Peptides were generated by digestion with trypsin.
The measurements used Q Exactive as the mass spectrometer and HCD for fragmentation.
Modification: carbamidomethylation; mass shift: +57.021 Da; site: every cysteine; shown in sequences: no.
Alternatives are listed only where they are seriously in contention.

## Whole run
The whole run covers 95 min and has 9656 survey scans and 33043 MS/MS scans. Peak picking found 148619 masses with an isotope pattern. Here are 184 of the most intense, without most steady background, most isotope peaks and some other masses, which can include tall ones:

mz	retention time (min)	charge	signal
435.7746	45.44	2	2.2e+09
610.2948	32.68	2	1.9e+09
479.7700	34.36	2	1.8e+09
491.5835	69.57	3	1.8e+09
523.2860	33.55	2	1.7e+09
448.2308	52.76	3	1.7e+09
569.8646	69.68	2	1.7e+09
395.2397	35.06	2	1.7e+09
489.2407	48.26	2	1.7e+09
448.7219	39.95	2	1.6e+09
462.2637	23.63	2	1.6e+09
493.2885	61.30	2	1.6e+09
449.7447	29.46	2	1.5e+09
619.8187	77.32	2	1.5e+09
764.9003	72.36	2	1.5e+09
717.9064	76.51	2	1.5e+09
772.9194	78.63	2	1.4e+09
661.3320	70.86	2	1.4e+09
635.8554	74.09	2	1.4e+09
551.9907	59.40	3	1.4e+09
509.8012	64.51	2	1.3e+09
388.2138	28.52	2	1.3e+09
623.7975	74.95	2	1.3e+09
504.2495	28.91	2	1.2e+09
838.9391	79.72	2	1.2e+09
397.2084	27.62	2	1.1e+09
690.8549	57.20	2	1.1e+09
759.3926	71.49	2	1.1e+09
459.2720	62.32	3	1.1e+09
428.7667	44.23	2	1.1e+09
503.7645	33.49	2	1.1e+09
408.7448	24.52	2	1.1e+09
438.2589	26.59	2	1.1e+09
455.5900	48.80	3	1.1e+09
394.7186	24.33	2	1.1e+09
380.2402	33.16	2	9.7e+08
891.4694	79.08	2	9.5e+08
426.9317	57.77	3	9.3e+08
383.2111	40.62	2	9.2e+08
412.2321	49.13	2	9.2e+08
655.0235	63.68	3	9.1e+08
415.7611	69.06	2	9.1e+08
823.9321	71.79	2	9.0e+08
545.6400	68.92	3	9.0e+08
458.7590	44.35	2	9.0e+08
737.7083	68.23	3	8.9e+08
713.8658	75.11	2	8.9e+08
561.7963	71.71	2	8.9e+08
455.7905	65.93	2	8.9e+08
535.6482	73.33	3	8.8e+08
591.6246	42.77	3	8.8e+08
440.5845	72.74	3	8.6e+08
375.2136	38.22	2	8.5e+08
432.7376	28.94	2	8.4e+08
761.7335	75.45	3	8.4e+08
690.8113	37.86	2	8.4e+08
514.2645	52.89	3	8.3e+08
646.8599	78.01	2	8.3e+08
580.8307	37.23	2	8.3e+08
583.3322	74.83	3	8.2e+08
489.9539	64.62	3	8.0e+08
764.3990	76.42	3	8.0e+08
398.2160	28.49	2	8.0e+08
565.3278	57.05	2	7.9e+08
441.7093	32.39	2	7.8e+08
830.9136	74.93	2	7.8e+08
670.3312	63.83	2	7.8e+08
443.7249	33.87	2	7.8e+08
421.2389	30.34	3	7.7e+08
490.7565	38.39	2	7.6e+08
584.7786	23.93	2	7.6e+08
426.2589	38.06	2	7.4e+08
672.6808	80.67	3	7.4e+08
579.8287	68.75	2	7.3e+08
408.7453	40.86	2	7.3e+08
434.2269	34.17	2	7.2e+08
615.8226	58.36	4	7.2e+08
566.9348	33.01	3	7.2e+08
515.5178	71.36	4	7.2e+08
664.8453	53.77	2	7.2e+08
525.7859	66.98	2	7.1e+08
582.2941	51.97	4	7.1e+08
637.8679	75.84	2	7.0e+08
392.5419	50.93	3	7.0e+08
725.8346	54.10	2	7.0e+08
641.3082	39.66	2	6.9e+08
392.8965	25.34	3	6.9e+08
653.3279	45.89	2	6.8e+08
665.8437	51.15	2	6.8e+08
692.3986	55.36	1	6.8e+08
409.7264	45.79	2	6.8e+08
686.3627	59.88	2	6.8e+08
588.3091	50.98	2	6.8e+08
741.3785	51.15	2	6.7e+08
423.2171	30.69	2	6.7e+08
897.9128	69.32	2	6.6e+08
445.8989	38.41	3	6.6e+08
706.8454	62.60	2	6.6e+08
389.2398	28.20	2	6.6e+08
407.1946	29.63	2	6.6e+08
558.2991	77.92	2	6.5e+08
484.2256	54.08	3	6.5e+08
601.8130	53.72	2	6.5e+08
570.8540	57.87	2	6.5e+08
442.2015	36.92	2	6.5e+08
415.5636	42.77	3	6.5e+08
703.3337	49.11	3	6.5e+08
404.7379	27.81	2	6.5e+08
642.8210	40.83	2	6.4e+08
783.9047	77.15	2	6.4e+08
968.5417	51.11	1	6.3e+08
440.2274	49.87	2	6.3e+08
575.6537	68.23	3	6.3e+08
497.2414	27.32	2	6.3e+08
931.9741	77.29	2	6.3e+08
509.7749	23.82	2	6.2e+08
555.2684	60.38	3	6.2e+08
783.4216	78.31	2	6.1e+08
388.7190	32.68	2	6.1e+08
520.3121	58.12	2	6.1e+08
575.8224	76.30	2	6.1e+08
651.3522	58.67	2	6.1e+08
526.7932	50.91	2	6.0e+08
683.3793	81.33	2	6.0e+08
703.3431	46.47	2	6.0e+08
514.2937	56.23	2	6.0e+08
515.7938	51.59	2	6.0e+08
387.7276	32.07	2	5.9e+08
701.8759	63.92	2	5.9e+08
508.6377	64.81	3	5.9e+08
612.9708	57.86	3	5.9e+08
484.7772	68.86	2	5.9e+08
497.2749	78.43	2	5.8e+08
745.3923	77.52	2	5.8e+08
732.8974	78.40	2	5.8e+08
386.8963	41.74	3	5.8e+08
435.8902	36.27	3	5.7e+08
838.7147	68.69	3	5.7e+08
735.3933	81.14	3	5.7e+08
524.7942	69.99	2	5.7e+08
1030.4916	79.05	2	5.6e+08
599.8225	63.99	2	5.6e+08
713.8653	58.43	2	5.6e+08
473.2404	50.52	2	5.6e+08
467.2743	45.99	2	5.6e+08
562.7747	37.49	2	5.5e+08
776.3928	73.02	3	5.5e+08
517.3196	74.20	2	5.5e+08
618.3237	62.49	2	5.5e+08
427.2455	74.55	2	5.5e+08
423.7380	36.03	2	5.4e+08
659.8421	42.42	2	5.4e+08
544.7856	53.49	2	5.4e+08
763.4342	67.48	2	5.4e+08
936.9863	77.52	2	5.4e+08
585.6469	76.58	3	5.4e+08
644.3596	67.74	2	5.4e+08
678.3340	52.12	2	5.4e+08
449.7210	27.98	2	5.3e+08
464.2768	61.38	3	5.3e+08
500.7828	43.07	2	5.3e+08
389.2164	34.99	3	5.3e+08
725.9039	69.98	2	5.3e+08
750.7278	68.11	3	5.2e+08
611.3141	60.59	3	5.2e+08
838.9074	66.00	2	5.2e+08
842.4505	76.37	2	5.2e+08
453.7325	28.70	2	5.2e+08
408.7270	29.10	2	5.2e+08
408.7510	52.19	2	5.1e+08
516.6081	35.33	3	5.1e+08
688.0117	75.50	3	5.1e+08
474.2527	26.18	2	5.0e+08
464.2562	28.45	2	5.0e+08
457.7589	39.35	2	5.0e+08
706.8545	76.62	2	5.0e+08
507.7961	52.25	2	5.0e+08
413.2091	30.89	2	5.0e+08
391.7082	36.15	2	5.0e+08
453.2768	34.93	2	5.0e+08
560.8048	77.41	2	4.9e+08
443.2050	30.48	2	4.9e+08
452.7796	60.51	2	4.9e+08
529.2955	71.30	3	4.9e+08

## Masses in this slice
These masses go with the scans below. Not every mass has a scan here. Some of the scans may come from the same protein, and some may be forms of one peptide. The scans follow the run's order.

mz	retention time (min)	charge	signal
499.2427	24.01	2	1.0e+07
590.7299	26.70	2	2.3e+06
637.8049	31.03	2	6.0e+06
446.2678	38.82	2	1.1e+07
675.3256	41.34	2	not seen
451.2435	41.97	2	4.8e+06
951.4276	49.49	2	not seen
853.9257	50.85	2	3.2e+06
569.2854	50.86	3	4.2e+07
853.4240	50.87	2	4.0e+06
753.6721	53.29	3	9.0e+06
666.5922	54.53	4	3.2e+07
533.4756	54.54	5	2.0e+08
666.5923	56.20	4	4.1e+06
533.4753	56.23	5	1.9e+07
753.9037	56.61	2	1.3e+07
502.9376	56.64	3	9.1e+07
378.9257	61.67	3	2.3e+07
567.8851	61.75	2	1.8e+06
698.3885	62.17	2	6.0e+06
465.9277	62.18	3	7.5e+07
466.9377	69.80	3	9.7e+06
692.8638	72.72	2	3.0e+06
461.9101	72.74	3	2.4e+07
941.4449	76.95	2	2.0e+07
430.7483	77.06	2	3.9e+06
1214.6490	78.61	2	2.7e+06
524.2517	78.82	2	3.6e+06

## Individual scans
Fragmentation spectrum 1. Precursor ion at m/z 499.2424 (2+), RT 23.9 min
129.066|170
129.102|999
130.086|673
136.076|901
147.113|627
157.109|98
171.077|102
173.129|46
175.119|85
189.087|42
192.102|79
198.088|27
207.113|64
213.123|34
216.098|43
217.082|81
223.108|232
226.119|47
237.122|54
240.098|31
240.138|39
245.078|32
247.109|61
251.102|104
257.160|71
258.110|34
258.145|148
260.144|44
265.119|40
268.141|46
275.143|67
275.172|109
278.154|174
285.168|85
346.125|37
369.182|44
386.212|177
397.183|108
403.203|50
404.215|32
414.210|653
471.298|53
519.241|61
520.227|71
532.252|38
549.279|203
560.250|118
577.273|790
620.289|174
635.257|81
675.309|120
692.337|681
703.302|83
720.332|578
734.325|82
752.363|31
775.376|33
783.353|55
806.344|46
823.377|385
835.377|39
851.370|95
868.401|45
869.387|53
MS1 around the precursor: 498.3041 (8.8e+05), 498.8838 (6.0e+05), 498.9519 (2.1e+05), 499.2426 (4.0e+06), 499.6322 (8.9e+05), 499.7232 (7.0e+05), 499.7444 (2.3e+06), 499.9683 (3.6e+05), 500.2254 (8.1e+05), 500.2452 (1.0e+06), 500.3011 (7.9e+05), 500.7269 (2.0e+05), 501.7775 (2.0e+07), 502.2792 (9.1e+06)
Proposed sequence: RQEYE[+14.0157]MK [90%]
Annotated peaks:
147.113: y1
278.154: y2
285.168: b2
414.210: b3
577.273: b4
720.332: b5
851.370: b6
129.102: y1-H2O
130.086: y1-NH3
260.144: y2-H2O
403.203: y3-H2O
268.141: b2-NH3
397.183: b3-NH3
560.250: b4-NH3
703.302: b5-NH3
386.212: a3
549.279: a4
692.337: a5
823.377: a6
240.098: internal QE-H2O
258.110: internal QE
136.076: immonium Y

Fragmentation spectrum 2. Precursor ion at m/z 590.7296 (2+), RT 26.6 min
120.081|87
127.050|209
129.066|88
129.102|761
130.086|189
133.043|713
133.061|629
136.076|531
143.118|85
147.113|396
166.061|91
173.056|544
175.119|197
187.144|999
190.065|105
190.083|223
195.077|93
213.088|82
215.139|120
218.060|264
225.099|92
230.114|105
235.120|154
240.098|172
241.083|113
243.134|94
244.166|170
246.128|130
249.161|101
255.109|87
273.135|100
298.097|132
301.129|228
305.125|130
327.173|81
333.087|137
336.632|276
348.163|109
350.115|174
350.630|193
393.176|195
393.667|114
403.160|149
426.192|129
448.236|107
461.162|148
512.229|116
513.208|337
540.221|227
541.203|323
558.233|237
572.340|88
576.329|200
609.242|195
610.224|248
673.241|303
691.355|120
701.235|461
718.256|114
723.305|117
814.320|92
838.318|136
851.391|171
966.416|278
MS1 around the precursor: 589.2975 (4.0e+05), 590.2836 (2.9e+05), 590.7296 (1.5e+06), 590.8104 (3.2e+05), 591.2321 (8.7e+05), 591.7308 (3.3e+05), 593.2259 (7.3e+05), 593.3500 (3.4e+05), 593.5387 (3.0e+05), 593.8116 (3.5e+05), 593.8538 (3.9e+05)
Proposed sequence: QEYHCICGN [99%]
Annotated peaks:
133.061: y1
190.083: y2
350.115: y3
558.233: b4
718.256: b5
173.056: y2-NH3
333.087: y3-NH3
240.098: b2-H2O
241.083: b2-NH3
403.160: b3-H2O
540.221: b4-H2O
541.203: b4-NH3
701.235: b5-NH3
350.630: b5-H2O^2
814.320: b6-NH3
230.114: a2
393.176: a3
461.162: internal YHC
133.043: immonium C(cam)
136.076: immonium Y

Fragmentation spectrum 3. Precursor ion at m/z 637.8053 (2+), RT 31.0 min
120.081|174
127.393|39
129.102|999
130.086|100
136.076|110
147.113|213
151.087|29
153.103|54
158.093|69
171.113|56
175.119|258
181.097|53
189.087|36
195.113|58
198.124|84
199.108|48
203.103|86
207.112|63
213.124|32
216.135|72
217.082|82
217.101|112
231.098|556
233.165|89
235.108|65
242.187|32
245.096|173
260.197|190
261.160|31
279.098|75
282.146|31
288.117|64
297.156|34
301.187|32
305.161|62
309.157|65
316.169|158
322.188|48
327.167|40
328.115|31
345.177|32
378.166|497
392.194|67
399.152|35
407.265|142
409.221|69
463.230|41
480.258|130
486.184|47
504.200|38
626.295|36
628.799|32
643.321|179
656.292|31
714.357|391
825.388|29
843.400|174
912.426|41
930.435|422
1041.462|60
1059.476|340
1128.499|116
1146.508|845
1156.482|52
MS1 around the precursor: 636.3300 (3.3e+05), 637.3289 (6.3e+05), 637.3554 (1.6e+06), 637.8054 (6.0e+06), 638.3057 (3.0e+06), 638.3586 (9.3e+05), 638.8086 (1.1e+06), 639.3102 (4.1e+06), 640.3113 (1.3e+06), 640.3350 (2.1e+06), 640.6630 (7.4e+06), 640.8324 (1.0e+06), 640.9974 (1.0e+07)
Proposed sequence: KSESEAYASFR [99%]
Annotated peaks:
175.119: y1
322.188: y2
409.221: y3
480.258: y4
643.321: y5
714.357: y6
843.400: y7
930.435: y8
1059.476: y9
1146.508: y10
216.135: b2
345.177: b3
158.093: y1-NH3
305.161: y2-NH3
392.194: y3-NH3
463.230: y4-NH3
626.295: y5-NH3
825.388: y7-H2O
912.426: y8-H2O
1041.462: y9-H2O
1128.499: y10-H2O
198.124: b2-H2O
199.108: b2-NH3
327.167: b3-H2O
628.799: parent-H2O^2
189.087: internal SE-CO
207.112: internal AY-CO
217.082: internal SE
235.108: internal AY
288.117: internal SEA
120.081: immonium F
136.076: immonium Y

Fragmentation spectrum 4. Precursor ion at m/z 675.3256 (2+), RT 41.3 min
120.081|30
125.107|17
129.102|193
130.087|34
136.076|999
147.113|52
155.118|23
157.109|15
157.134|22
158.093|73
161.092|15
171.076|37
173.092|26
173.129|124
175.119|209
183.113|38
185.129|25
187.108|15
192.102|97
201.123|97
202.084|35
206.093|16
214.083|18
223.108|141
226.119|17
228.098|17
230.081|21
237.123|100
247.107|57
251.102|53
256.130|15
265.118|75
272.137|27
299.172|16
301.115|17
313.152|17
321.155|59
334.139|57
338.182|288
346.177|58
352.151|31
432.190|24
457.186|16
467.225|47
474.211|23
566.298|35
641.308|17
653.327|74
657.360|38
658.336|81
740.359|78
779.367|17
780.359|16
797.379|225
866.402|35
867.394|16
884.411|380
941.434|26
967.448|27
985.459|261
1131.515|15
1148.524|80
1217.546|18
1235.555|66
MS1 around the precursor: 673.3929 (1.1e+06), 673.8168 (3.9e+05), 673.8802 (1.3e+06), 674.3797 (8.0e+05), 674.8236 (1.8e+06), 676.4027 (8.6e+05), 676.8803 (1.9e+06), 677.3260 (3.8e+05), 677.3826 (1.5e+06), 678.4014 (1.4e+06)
Proposed sequence: LSYTSGSSVEYR as its M+1 isotope [99%]
Annotated peaks:
175.119: y1
338.182: y2
467.225: y3
566.298: y4
653.327: y5
740.359: y6
797.379: y7
884.411: y8
985.459: y9
1148.524: y10
1235.555: y11
201.123: b2
157.109: y1-H2O
158.093: y1-NH3
321.155: y2-NH3
779.367: y7-H2O
780.359: y7-NH3
866.402: y8-H2O
967.448: y9-H2O
1217.546: y11-H2O
183.113: b2-H2O
346.177: b3-H2O
173.129: a2
187.108: internal SV
223.108: internal SY-CO
237.123: internal YT-CO
247.107: internal YT-H2O
251.102: internal SY
265.118: internal YT
334.139: internal SYT-H2O
352.151: internal SYT
136.076: immonium Y

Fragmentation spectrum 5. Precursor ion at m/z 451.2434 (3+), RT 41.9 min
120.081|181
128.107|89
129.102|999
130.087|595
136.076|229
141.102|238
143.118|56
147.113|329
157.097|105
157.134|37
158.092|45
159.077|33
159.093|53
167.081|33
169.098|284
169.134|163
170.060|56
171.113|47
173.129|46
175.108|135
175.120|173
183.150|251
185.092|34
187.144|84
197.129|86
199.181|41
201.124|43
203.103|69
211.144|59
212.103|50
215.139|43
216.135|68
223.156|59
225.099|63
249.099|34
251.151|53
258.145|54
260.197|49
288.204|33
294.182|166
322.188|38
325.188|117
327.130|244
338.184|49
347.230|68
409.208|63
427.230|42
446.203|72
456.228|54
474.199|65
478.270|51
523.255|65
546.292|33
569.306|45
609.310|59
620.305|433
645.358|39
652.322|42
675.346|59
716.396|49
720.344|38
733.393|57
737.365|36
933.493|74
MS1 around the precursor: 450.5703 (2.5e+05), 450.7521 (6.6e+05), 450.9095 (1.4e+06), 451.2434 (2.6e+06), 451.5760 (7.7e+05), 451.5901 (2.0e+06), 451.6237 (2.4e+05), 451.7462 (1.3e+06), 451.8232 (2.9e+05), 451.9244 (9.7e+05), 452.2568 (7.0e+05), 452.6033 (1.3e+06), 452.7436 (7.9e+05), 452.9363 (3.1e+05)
Proposed sequence: TTSKPVQMMSLK as its M+1 isotope [99%]
Annotated peaks:
147.113: y1
260.197: y2
347.230: y3
478.270: y4
609.310: y5
737.365: y6
933.493: y8
203.103: b2
258.145: b5^2
129.102: y1-H2O
130.087: y1-NH3
720.344: y6-NH3
185.092: b2-H2O
175.108: a2
325.188: internal PVQ
456.228: internal PVQM

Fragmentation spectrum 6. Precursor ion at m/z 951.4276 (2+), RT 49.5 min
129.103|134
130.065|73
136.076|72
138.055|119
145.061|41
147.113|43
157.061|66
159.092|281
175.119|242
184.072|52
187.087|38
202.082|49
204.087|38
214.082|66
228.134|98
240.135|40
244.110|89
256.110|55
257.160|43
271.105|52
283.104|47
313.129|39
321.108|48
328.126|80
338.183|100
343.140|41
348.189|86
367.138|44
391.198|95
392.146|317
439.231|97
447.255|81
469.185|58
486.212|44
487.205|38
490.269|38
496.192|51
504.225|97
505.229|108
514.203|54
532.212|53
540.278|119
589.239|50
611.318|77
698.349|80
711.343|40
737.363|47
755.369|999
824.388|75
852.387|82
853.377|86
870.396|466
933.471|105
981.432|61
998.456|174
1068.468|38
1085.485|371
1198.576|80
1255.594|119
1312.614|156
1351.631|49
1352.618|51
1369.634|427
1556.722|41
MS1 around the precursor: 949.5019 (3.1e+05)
Proposed sequence: GGSSGWGGGLSQN[+0.9840]GSATTYR as its M+1 isotope [90%]
Annotated peaks:
175.119: y1
338.183: y2
439.231: y3
540.278: y4
611.318: y5
698.349: y6
755.369: y7
870.396: y8
998.456: y9
1085.485: y10
1198.576: y11
1255.594: y12
1312.614: y13
1369.634: y14
202.082: b3
532.212: b6
589.239: b7
737.363: y7-H2O
852.387: y8-H2O
853.377: y8-NH3
981.432: y9-NH3
1068.468: y10-NH3
1351.631: y14-H2O
1352.618: y14-NH3
184.072: b3-H2O
271.105: b4-H2O
328.126: b5-H2O
514.203: b6-H2O
145.061: internal GS
228.134: internal GGL
244.110: internal GW
136.076: immonium Y
159.092: immonium W

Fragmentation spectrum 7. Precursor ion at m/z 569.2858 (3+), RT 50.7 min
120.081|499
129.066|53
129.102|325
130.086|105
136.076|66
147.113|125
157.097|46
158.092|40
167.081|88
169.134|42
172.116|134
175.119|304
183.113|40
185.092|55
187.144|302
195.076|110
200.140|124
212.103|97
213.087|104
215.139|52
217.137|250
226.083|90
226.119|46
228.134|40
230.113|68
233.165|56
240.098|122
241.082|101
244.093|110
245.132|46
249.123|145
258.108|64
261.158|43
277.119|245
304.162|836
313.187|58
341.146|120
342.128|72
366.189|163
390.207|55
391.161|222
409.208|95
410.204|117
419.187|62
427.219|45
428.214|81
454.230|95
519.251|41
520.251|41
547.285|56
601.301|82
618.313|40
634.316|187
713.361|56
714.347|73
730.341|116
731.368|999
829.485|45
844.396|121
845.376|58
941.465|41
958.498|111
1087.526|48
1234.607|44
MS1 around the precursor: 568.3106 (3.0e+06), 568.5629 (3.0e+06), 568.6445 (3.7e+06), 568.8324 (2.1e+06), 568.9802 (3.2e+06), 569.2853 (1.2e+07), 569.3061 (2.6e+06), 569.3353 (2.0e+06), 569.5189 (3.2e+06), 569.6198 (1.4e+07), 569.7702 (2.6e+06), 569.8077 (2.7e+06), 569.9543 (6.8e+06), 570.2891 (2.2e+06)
Proposed sequence: QETIFENLPSKDER [99%]
Annotated peaks:
175.119: y1
304.162: y2
419.187: y3
547.285: y4
634.316: y5
731.368: y6
366.189: y6^2
958.498: y8
1234.607: y10
258.108: b2
158.092: y1-NH3
713.361: y6-H2O
714.347: y6-NH3
941.465: y8-NH3
240.098: b2-H2O
241.082: b2-NH3
341.146: b3-H2O
342.128: b3-NH3
454.230: b4-H2O
601.301: b5-H2O
730.341: b6-H2O
845.376: b7-NH3
230.113: a2
157.097: internal PS-CO
167.081: internal PS-H2O
185.092: internal PS
187.144: internal TI-CO
200.140: internal NL-CO
215.139: internal TI
226.083: internal EN-H2O
228.134: internal NL
233.165: internal IF-CO
244.093: internal EN
249.123: internal FE-CO
261.158: internal IF
277.119: internal FE
313.187: internal PSK
391.161: internal FEN
428.214: internal PSKD
120.081: immonium F

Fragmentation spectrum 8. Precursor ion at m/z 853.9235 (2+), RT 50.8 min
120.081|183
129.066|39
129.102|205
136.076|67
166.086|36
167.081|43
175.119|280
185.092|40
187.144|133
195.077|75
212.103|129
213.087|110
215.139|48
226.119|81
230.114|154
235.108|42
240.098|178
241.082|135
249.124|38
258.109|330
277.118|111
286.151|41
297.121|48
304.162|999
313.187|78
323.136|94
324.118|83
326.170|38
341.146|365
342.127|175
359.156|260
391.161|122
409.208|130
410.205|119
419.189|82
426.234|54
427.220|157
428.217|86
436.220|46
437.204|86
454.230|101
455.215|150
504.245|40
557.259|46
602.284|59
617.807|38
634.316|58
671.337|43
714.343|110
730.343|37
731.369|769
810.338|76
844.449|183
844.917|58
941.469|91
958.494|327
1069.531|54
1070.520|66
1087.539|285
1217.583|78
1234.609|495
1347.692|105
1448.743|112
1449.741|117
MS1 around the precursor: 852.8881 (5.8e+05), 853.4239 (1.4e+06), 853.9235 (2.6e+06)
Proposed sequence: QETIFENLPSKDER as its M+1 isotope [99%]
Annotated peaks:
175.119: y1
304.162: y2
419.189: y3
634.316: y5
731.369: y6
844.449: y7
958.494: y8
1087.539: y9
1234.609: y10
617.807: y10^2
1347.692: y11
1448.743: y12
258.109: b2
359.156: b3
286.151: y2-H2O
714.343: y6-NH3
941.469: y8-NH3
1069.531: y9-H2O
1070.520: y9-NH3
1217.583: y10-NH3
240.098: b2-H2O
241.082: b2-NH3
341.146: b3-H2O
342.127: b3-NH3
454.230: b4-H2O
455.215: b4-NH3
602.284: b5-NH3
730.343: b6-H2O
230.114: a2
844.917: parent-NH3^2
167.081: internal PS-H2O
185.092: internal PS
187.144: internal TI-CO
215.139: internal TI
249.124: internal FE-CO
277.118: internal FE
313.187: internal PSK
391.161: internal FEN
428.217: internal PSKD
504.245: internal IFEN
557.259: internal PSKDE
120.081: immonium F
1449.741: y12+i

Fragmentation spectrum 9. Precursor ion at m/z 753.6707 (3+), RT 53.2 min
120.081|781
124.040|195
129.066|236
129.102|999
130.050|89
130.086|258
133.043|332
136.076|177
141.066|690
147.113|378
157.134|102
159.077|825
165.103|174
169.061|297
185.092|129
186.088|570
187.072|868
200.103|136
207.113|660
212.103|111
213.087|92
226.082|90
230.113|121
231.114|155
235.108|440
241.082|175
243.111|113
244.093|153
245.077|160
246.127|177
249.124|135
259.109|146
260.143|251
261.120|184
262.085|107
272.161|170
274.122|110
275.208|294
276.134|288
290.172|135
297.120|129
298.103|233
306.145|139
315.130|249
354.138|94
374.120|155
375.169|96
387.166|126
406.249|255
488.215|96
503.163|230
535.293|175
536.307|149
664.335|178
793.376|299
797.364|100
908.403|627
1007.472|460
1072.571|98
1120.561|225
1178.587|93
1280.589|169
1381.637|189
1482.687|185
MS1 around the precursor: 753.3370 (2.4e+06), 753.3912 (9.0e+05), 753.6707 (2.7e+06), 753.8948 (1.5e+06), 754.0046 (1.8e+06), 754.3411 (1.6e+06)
Proposed sequence: GEGQEFQTTCLVDEEEMKK as its M+1 isotope [98%]
Annotated peaks:
147.113: y1
275.208: y2
406.249: y3
535.293: y4
664.335: y5
793.376: y6
908.403: y7
1007.472: y8
1120.561: y9
1280.589: y10
1381.637: y11
1482.687: y12
187.072: b2
244.093: b3
129.102: y1-H2O
130.086: y1-NH3
797.364: y13-NH3^2
169.061: b2-H2O
226.082: b3-H2O
354.138: b4-H2O
159.077: a2
186.088: internal GQ
212.103: internal QT-H2O
230.113: internal QT
245.077: internal DE
246.127: internal CL-CO
260.143: internal MK
262.085: internal TC
274.122: internal CL
276.134: internal FQ
297.120: internal EGQ-H2O
315.130: internal EGQ
374.120: internal DEE
375.169: internal TCL
488.215: internal CLVD
503.163: internal DEEE
120.081: immonium F
133.043: immonium C(cam)

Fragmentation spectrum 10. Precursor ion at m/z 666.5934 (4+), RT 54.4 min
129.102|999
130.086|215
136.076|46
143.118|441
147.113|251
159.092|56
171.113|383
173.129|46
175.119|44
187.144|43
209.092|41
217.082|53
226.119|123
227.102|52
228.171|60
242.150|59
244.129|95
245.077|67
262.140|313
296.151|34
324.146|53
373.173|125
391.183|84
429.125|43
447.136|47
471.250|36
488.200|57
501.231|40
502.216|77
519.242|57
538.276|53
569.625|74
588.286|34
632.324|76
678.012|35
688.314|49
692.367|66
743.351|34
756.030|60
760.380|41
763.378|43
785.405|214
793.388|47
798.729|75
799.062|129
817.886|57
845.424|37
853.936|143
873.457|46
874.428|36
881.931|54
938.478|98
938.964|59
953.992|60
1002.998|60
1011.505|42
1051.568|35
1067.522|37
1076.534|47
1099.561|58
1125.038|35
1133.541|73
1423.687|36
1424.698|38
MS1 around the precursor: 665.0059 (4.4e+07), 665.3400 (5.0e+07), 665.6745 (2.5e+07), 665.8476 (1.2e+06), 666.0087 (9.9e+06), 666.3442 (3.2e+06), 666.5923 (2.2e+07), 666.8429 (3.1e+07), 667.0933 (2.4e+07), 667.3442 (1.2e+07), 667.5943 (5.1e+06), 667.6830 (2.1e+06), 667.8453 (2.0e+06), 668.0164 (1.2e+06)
Proposed sequence: VAVKDEDSIHWQRPEIQLQEDK [99%]
Annotated peaks:
147.113: y1
262.140: y2
391.183: y3
519.242: y4
632.324: y5
760.380: y6
1099.561: y9
692.367: y11^2
785.405: y12^2
853.936: y13^2
569.625: y13^3
953.992: y15^2
1011.505: y16^2
1133.541: y18^2
756.030: y18^3
798.729: y19^3
171.113: b2
678.012: b17^3
129.102: y1-H2O
130.086: y1-NH3
244.129: y2-H2O
373.173: y3-H2O
501.231: y4-H2O
502.216: y4-NH3
743.351: y6-NH3
845.424: y13-NH3^2
1002.998: y16-NH3^2
1067.522: y17-NH3^2
1125.038: y18-NH3^2
1076.534: b10-H2O
143.118: a2
209.092: internal PE-H2O
217.082: internal DE-CO
227.102: internal PE
228.171: internal VK
242.150: internal IQ
245.077: internal DE
296.151: internal HW-CO
324.146: internal HW
447.136: internal DEDS
471.250: internal WQR
488.200: internal KDED
159.092: immonium W
799.062: y19^3+i

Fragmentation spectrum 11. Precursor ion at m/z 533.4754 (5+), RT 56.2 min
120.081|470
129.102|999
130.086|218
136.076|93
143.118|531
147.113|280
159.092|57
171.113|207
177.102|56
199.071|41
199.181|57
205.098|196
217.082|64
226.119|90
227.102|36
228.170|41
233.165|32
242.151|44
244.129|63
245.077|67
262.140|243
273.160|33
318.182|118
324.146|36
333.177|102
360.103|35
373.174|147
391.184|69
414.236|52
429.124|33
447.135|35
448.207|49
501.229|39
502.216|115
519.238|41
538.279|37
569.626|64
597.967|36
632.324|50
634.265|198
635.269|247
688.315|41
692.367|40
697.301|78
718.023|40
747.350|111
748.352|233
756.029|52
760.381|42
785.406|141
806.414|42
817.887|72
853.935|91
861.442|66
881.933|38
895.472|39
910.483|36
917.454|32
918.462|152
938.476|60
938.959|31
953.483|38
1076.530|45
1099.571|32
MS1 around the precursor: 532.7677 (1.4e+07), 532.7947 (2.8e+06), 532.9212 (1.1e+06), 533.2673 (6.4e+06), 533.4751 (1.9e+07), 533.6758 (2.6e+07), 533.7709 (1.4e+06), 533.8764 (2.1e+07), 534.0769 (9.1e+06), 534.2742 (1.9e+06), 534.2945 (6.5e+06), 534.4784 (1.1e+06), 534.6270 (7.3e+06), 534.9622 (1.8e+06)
Same neutral mass as scan 10, in a different charge state, but 2 min later. Shared peaks include that scan's y5, y6, y9, y11^2, y12^2, y13^2, y13^3 and y18^3.
Proposed sequence: VAVKDEDSIHWQRPEIQLQEDK [99%]
Annotated peaks:
147.113: y1
262.140: y2
391.184: y3
519.238: y4
632.324: y5
760.381: y6
1099.571: y9
692.367: y11^2
785.406: y12^2
853.935: y13^2
569.626: y13^3
910.483: y14^2
756.029: y18^3
171.113: b2
129.102: y1-H2O
130.086: y1-NH3
244.129: y2-H2O
373.174: y3-H2O
501.229: y4-H2O
502.216: y4-NH3
1076.530: b10-H2O
143.118: a2
360.103: internal DED
414.236: internal AVKD
447.135: internal DEDS
159.092: immonium W
Looks chimeric with: FGLLGEDGEK [z=2] - b2 205.098, b3 318.182, y3 333.177, y4 448.207, y6 634.265, y7 747.350, y9 917.454

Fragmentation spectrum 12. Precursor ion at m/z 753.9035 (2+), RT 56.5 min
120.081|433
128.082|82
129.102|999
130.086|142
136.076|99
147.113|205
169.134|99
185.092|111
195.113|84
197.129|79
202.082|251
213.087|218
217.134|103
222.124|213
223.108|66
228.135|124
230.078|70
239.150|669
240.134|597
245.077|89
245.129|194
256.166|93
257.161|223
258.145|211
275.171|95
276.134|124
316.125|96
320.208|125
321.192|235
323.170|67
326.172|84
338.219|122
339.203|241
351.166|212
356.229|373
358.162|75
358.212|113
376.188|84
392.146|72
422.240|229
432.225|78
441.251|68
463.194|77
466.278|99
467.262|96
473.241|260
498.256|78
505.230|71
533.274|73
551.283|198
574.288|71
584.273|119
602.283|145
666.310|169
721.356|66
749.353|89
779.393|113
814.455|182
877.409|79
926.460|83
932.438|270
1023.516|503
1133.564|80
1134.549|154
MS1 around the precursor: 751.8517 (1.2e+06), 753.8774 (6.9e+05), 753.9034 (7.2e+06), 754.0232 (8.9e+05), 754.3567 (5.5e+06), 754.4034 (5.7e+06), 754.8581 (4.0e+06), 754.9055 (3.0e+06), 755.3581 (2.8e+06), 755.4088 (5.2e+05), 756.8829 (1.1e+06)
Proposed sequence: QKVQPFLDEFQK [99%]
Annotated peaks:
147.113: y1
275.171: y2
422.240: y3
551.283: y4
666.310: y5
779.393: y6
926.460: y7
1023.516: y8
257.161: b2
356.229: b3
129.102: y1-H2O
130.086: y1-NH3
258.145: y2-NH3
533.274: y4-H2O
1133.564: y9-H2O
1134.549: y9-NH3
239.150: b2-H2O
240.134: b2-NH3
338.219: b3-H2O
339.203: b3-NH3
466.278: b4-H2O
467.262: b4-NH3
217.134: internal PF-CO
228.135: internal VQ
245.077: internal DE
245.129: internal PF
276.134: internal FQ
358.162: internal LDE
358.212: internal PFL
376.188: internal FLD
392.146: internal DEF
473.241: internal PFLD
505.230: internal FLDE
602.283: internal PFLDE
749.353: internal PFLDEF
120.081: immonium F

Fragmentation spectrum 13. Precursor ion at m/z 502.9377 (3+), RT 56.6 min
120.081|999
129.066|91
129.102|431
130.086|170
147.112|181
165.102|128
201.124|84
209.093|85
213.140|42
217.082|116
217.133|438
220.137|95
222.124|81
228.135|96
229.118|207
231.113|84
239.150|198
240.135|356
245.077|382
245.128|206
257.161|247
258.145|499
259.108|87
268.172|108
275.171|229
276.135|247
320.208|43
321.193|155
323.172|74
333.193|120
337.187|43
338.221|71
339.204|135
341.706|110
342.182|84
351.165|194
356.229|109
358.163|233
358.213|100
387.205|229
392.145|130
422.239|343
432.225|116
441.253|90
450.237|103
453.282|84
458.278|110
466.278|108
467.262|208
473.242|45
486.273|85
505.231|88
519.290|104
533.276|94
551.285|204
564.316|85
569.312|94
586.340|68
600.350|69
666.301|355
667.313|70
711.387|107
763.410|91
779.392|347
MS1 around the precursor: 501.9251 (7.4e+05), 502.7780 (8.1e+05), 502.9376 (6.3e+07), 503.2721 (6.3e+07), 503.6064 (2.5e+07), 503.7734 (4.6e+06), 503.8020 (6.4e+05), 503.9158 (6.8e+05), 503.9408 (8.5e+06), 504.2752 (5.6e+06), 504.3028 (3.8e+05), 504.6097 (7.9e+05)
The same neutral mass as scan 12, in a different charge state and at about the same time. Recurring here: that scan's b2, b3, y1, y2, y3, y4 and y6.
Proposed sequence: QKVQPFLDEFQK [99%]
Annotated peaks:
147.112: y1
275.171: y2
422.239: y3
551.285: y4
779.392: y6
257.161: b2
356.229: b3
129.102: y1-H2O
130.086: y1-NH3
258.145: y2-NH3
533.276: y4-H2O
239.150: b2-H2O
240.135: b2-NH3
120.081: b2-H2O^2
338.221: b3-H2O
339.204: b3-NH3
466.278: b4-H2O
467.262: b4-NH3
564.316: b5-NH3
711.387: b6-NH3
201.124: internal LD-CO
217.082: internal DE-CO
217.133: internal PF-CO
228.135: internal VQ
229.118: internal LD
245.077: internal DE
245.128: internal PF
276.135: internal FQ
358.163: internal LDE
358.213: internal PFL
392.145: internal DEF
453.282: internal KVQP
473.242: internal PFLD
486.273: internal QPFL
505.231: internal FLDE

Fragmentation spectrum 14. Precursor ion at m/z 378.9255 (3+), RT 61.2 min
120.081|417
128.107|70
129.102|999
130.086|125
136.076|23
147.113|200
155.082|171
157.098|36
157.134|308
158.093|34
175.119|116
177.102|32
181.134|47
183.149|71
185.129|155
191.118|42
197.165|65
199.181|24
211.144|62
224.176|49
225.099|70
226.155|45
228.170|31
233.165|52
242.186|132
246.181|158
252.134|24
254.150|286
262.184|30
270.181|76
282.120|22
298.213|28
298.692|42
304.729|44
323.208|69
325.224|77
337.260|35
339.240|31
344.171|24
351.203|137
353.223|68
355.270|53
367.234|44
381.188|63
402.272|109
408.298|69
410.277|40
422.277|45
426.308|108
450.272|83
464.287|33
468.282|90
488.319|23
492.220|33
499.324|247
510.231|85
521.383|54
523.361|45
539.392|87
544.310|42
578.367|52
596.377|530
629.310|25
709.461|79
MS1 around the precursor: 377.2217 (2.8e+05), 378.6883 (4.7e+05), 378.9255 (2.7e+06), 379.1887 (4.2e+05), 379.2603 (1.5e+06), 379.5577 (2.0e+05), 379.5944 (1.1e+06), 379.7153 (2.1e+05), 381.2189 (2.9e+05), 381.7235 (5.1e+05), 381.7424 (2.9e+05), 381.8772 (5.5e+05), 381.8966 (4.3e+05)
Proposed sequence: LALKLPPGVVK [99%]
Annotated peaks:
147.113: y1
246.181: y2
402.272: y4
499.324: y5
596.377: y6
298.692: y6^2
709.461: y7
185.129: b2
298.213: b3
426.308: b4
539.392: b5
129.102: y1-H2O
130.086: y1-NH3
228.170: y2-H2O
408.298: b4-H2O
521.383: b5-H2O
157.134: a2
252.134: internal PPG
254.150: internal PGV
339.240: internal KLP
351.203: internal PPGV
355.270: internal LKL
450.272: internal PPGVV

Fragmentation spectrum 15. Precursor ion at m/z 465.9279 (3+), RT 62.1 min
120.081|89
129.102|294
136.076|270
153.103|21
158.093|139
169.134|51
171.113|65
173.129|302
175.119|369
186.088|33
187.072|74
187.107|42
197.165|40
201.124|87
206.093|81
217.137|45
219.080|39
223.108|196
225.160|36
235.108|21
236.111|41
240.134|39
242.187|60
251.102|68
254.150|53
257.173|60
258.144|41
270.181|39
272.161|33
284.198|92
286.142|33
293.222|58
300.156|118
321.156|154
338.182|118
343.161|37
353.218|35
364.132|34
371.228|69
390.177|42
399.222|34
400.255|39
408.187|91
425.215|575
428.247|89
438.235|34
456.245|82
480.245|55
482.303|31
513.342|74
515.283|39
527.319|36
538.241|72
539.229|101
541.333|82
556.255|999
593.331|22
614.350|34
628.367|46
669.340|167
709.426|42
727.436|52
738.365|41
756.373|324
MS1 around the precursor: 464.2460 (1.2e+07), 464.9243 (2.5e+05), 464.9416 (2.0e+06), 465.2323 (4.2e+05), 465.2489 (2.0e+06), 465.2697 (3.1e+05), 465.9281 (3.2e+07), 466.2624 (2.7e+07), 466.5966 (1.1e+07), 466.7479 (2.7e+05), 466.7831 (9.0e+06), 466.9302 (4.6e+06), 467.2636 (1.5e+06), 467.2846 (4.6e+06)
Proposed sequence: LKEGIVSIMSYR [98%]
Annotated peaks:
175.119: y1
338.182: y2
425.215: y3
556.255: y4
669.340: y5
756.373: y6
242.187: b2
371.228: b3
428.247: b4
541.333: b5
727.436: b7
158.093: y1-NH3
321.156: y2-NH3
408.187: y3-NH3
538.241: y4-H2O
539.229: y4-NH3
738.365: y6-H2O
225.160: b2-NH3
353.218: b3-H2O
709.426: b7-H2O
400.255: a4
513.342: a5
171.113: internal GI
173.129: internal SI-CO
187.072: internal EG
187.107: internal VS
201.124: internal SI
219.080: internal MS
223.108: internal SY-CO
240.134: internal KE-H2O
251.102: internal SY
258.144: internal KE
270.181: internal GIV
300.156: internal EGI
399.222: internal EGIV
136.076: immonium Y

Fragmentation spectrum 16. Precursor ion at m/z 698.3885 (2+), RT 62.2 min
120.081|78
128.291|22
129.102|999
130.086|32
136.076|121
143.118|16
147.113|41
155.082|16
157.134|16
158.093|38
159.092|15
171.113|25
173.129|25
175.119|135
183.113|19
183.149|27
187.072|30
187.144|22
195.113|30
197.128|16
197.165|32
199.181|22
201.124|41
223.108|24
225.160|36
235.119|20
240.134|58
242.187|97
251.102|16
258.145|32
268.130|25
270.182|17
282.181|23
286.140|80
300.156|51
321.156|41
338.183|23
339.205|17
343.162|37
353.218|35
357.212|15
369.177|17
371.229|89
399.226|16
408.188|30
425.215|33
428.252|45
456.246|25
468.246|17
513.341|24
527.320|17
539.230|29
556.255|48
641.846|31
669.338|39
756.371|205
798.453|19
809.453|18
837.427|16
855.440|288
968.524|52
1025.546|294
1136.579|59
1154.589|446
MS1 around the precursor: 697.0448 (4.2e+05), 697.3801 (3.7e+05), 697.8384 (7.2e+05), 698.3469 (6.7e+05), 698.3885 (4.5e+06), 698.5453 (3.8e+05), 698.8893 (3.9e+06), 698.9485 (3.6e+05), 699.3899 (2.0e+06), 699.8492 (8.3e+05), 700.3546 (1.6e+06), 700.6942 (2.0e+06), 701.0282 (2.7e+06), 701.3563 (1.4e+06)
The same neutral mass as scan 15, in a different charge state and at about the same time. Shared peaks include scan 15's b3, b4, y1, y2, y3, y4, y5 and y6.
Proposed sequence: LKEGIVSIMSYR [99%]
Annotated peaks:
175.119: y1
338.183: y2
425.215: y3
556.255: y4
669.338: y5
756.371: y6
855.440: y7
968.524: y8
1025.546: y9
1154.589: y10
641.846: y11^2
242.187: b2
371.229: b3
428.252: b4
158.093: y1-NH3
321.156: y2-NH3
408.188: y3-NH3
539.230: y4-NH3
837.427: y7-H2O
1136.579: y10-H2O
225.160: b2-NH3
353.218: b3-H2O
143.118: internal GI-CO
171.113: internal GI
173.129: internal SI-CO
183.113: internal SI-H2O
187.072: internal EG
201.124: internal SI
223.108: internal SY-CO
240.134: internal KE-H2O
251.102: internal SY
258.145: internal KE
270.182: internal GIV
300.156: internal EGI
357.212: internal GIVS
399.226: internal EGIV
136.076: immonium Y

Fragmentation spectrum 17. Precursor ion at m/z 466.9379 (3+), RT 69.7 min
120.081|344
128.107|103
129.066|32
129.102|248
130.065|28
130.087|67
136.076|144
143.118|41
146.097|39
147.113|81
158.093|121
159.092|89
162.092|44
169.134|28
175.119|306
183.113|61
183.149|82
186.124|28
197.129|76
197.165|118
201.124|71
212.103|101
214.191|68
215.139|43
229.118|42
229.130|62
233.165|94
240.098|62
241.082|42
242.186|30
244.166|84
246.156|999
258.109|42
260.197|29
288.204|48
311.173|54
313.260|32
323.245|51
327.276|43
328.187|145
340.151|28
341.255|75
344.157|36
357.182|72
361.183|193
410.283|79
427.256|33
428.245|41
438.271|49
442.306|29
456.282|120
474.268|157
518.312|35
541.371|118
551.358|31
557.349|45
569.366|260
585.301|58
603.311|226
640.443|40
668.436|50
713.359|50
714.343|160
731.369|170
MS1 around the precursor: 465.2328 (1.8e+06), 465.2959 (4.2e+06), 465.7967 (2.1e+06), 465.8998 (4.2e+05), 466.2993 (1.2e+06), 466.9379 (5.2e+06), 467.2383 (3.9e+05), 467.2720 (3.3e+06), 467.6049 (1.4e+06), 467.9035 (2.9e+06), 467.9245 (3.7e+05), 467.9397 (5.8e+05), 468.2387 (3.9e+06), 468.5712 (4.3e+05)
Proposed sequence: KIVDLVQELDAR [99%]
Annotated peaks:
175.119: y1
246.156: y2
361.183: y3
474.268: y4
603.311: y5
731.369: y6
242.186: b2
341.255: b3
456.282: b4
569.366: b5
668.436: b6
158.093: y1-NH3
229.130: y2-NH3
344.157: y3-NH3
585.301: y5-H2O
713.359: y6-H2O
714.343: y6-NH3
357.182: y6-H2O^2
323.245: b3-H2O
438.271: b4-H2O
551.358: b5-H2O
214.191: a2
313.260: a3
541.371: a5
640.443: a6
201.124: internal DL-CO
229.118: internal DL
240.098: internal QE-H2O
258.109: internal QE
328.187: internal IVD
427.256: internal VDLV

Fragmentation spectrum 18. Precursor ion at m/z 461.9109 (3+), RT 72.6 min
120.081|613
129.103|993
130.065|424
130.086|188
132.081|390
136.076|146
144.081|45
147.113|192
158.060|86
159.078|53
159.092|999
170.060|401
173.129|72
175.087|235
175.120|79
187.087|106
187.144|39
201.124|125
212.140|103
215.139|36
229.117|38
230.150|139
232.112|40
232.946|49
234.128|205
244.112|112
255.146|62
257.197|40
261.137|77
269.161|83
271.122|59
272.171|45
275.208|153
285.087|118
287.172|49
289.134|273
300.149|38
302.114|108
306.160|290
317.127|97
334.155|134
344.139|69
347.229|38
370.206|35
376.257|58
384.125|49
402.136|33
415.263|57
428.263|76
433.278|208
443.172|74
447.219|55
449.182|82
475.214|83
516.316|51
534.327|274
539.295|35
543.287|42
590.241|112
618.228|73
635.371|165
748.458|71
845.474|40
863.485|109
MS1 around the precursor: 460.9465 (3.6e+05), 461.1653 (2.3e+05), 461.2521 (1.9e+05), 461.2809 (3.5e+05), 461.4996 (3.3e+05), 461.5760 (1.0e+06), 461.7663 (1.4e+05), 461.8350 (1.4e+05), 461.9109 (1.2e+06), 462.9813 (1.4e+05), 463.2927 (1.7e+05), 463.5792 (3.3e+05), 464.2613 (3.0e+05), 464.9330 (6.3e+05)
Proposed sequence: WFWDLTTGTKK as its M+1 isotope [99%]
Annotated peaks:
147.113: y1
275.208: y2
376.257: y3
433.278: y4
534.327: y5
635.371: y6
748.458: y7
863.485: y8
334.155: b2
129.103: y1-H2O
130.086: y1-NH3
257.197: y2-H2O
415.263: y4-H2O
516.316: y5-H2O
845.474: y8-H2O
306.160: a2
269.161: internal GTK-H2O
287.172: internal GTK
449.182: internal FWD
120.081: immonium F
159.092: immonium W

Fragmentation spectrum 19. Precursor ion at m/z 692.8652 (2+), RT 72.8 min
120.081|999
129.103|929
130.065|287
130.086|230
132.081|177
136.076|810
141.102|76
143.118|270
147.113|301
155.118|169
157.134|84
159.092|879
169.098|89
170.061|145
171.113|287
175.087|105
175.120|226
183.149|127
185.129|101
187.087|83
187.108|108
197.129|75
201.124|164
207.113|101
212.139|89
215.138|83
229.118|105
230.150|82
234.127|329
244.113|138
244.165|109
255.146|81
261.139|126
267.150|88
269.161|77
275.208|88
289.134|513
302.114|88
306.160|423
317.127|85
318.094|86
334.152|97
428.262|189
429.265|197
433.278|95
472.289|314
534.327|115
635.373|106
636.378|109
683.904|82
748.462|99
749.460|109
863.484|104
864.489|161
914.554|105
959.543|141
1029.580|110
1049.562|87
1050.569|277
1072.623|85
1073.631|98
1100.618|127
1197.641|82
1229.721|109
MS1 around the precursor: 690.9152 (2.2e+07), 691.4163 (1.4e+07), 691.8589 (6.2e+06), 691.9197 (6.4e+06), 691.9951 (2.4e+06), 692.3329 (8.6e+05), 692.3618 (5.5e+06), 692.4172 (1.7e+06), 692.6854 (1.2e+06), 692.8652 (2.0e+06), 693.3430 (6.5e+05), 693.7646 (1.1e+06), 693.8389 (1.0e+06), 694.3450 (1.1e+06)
Proposed sequence: WFWDLTTGTKK as its M+2 isotope [99%]
Annotated peaks:
147.113: y1
275.208: y2
433.278: y4
534.327: y5
635.373: y6
748.462: y7
863.484: y8
1049.562: y9
334.152: b2
129.103: y1-H2O
130.086: y1-NH3
306.160: a2
120.081: immonium F
159.092: immonium W
636.378: y6+i
749.460: y7+i
864.489: y8+i
1050.569: y9+i

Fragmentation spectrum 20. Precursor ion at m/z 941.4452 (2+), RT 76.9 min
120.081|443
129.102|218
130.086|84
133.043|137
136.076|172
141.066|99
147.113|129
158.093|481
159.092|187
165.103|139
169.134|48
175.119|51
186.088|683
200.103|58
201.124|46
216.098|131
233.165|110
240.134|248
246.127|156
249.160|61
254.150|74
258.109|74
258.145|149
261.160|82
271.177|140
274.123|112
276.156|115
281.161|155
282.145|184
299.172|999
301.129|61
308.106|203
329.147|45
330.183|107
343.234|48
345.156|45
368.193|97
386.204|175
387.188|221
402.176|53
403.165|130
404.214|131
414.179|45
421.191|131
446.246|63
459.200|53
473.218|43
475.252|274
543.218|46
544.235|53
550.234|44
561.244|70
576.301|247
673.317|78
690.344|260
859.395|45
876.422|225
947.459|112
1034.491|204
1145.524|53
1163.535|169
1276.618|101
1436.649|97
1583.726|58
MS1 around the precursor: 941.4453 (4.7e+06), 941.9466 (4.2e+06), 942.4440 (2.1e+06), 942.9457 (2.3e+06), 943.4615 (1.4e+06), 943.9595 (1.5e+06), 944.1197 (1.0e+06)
Proposed sequence: NALFCLESAWNTAQEK [99%]
Annotated peaks:
147.113: y1
276.156: y2
404.214: y3
475.252: y4
576.301: y5
690.344: y6
876.422: y7
947.459: y8
1034.491: y9
1163.535: y10
1276.618: y11
1436.649: y12
1583.726: y13
186.088: b2
299.172: b3
129.102: y1-H2O
130.086: y1-NH3
258.145: y2-H2O
386.204: y3-H2O
387.188: y3-NH3
673.317: y6-NH3
859.395: y7-NH3
1145.524: y10-H2O
281.161: b3-H2O
282.145: b3-NH3
158.093: a2
271.177: a3
200.103: internal AQ
216.098: internal NT
233.165: internal LF-CO
246.127: internal CL-CO
258.109: internal QE
261.160: internal LF
274.123: internal CL
301.129: internal WN
308.106: internal FC
329.147: internal AQE
345.156: internal SAW
402.176: internal WNT
403.165: internal CLE
421.191: internal LFC
459.200: internal SAWN
473.218: internal AWNT
550.234: internal FCLE
120.081: immonium F
133.043: immonium C(cam)
159.092: immonium W

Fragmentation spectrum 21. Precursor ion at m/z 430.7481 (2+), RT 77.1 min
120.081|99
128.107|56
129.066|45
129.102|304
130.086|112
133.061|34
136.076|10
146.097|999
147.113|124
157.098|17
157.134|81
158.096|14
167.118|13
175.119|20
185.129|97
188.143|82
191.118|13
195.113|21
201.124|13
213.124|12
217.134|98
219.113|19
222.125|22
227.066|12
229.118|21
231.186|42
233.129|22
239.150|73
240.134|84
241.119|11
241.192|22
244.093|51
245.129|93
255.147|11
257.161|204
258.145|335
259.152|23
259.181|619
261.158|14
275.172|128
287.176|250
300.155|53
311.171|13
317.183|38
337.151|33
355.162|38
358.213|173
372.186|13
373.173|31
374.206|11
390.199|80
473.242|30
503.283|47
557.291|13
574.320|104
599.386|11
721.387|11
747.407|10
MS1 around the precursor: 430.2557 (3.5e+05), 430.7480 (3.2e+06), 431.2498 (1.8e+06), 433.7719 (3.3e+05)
Proposed sequence: PFLLNEK [60%]
Annotated peaks:
147.113: y1
390.199: y3
503.283: y4
245.129: b2
358.213: b3
129.102: y1-H2O
130.086: y1-NH3
258.145: y2-H2O
372.186: y3-H2O
373.173: y3-NH3
217.134: a2
120.081: immonium F

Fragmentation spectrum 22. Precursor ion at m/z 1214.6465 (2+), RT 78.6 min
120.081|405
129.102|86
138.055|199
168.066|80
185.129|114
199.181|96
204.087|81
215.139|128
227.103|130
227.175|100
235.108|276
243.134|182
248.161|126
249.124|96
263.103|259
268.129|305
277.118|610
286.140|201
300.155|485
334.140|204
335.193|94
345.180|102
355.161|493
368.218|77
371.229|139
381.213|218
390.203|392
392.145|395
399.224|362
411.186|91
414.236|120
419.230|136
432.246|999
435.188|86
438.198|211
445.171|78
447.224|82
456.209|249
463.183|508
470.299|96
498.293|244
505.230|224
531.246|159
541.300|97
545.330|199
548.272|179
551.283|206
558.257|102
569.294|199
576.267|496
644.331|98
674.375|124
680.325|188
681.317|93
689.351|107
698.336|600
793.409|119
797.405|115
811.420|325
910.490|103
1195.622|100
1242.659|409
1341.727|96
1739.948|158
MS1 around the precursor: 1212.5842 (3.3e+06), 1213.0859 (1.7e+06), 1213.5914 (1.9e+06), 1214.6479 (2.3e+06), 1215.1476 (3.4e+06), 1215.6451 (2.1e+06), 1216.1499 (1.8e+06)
Proposed sequence: IADFELPSTIVPEQTIEIPSTK [99%]
Annotated peaks:
248.161: y2
335.193: y3
432.246: y4
545.330: y5
674.375: y6
1242.659: y11
1341.727: y12
1739.948: y16
185.129: b2
300.155: b3
447.224: b4
576.267: b5
689.351: b6
129.102: y1-H2O
414.236: y4-H2O
558.257: b5-H2O
419.230: a4
548.272: a5
268.129: internal PST-H2O
286.140: internal PST
334.140: internal ADF
355.161: internal PEQ
390.203: internal FEL
392.145: internal DFE
399.224: internal LPST
456.209: internal PEQT
463.183: internal ADFE
498.293: internal PSTIV
505.230: internal DFEL
569.294: internal PEQTI
698.336: internal PEQTIE
120.081: immonium F

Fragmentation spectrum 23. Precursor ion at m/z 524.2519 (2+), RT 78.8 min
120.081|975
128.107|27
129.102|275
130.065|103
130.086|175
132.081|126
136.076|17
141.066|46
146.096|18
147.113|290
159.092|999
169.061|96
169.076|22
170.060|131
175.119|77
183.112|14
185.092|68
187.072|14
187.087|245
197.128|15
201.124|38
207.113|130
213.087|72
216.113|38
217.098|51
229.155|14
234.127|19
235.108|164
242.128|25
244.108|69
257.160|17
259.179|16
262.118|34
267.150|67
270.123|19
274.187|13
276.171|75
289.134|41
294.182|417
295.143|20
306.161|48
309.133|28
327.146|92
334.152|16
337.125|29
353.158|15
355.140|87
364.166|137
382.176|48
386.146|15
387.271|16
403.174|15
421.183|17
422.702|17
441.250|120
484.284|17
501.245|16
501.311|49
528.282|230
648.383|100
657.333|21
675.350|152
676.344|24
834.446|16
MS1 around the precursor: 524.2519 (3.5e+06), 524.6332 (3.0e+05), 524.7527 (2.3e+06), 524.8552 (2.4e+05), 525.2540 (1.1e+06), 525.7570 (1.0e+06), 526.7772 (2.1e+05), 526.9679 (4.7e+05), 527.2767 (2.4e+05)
Proposed sequence: EGWFSFFK [99%]
Annotated peaks:
147.113: y1
294.182: y2
441.250: y3
528.282: y4
675.350: y5
187.072: b2
129.102: y1-H2O
130.086: y1-NH3
276.171: y2-H2O
422.702: y6-NH3^2
169.061: b2-H2O
355.140: b3-H2O
207.113: internal FS-CO
216.113: internal GW-CO
217.098: internal FS-H2O
235.108: internal FS
244.108: internal GW
267.150: internal FF-CO
295.143: internal FF
364.166: internal FSF-H2O
382.176: internal FSF
120.081: immonium F
159.092: immonium W

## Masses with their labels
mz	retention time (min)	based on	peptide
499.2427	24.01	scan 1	RQEYE[+14.0157]MK
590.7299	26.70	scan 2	QEYHCICGN
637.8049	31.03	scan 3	KSESEAYASFR
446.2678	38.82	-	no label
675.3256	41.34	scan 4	LSYTSGSSVEYR as its M+1 isotope
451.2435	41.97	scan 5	TTSKPVQMMSLK as its M+1 isotope
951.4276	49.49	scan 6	GGSSGWGGGLSQN[+0.9840]GSATTYR as its M+1 isotope
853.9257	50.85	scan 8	QETIFENLPSKDER as its M+1 isotope
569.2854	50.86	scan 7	QETIFENLPSKDER
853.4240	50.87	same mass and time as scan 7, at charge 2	QETIFENLPSKDER
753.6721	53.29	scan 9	GEGQEFQTTCLVDEEEMKK as its M+1 isotope
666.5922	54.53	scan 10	VAVKDEDSIHWQRPEIQLQEDK
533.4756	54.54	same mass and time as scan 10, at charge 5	VAVKDEDSIHWQRPEIQLQEDK
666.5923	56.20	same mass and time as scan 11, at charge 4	VAVKDEDSIHWQRPEIQLQEDK
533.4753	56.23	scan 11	VAVKDEDSIHWQRPEIQLQEDK
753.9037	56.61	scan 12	QKVQPFLDEFQK
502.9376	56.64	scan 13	QKVQPFLDEFQK
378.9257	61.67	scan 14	LALKLPPGVVK
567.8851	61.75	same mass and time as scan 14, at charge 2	LALKLPPGVVK
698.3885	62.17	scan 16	LKEGIVSIMSYR
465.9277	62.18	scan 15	LKEGIVSIMSYR
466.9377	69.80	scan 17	KIVDLVQELDAR
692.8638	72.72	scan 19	WFWDLTTGTKK as its M+2 isotope
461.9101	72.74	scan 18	WFWDLTTGTKK as its M+1 isotope
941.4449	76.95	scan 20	NALFCLESAWNTAQEK
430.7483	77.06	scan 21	PFLLNEK (uncertain)
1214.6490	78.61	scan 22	IADFELPSTIVPEQTIEIPSTK
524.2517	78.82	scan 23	EGWFSFFK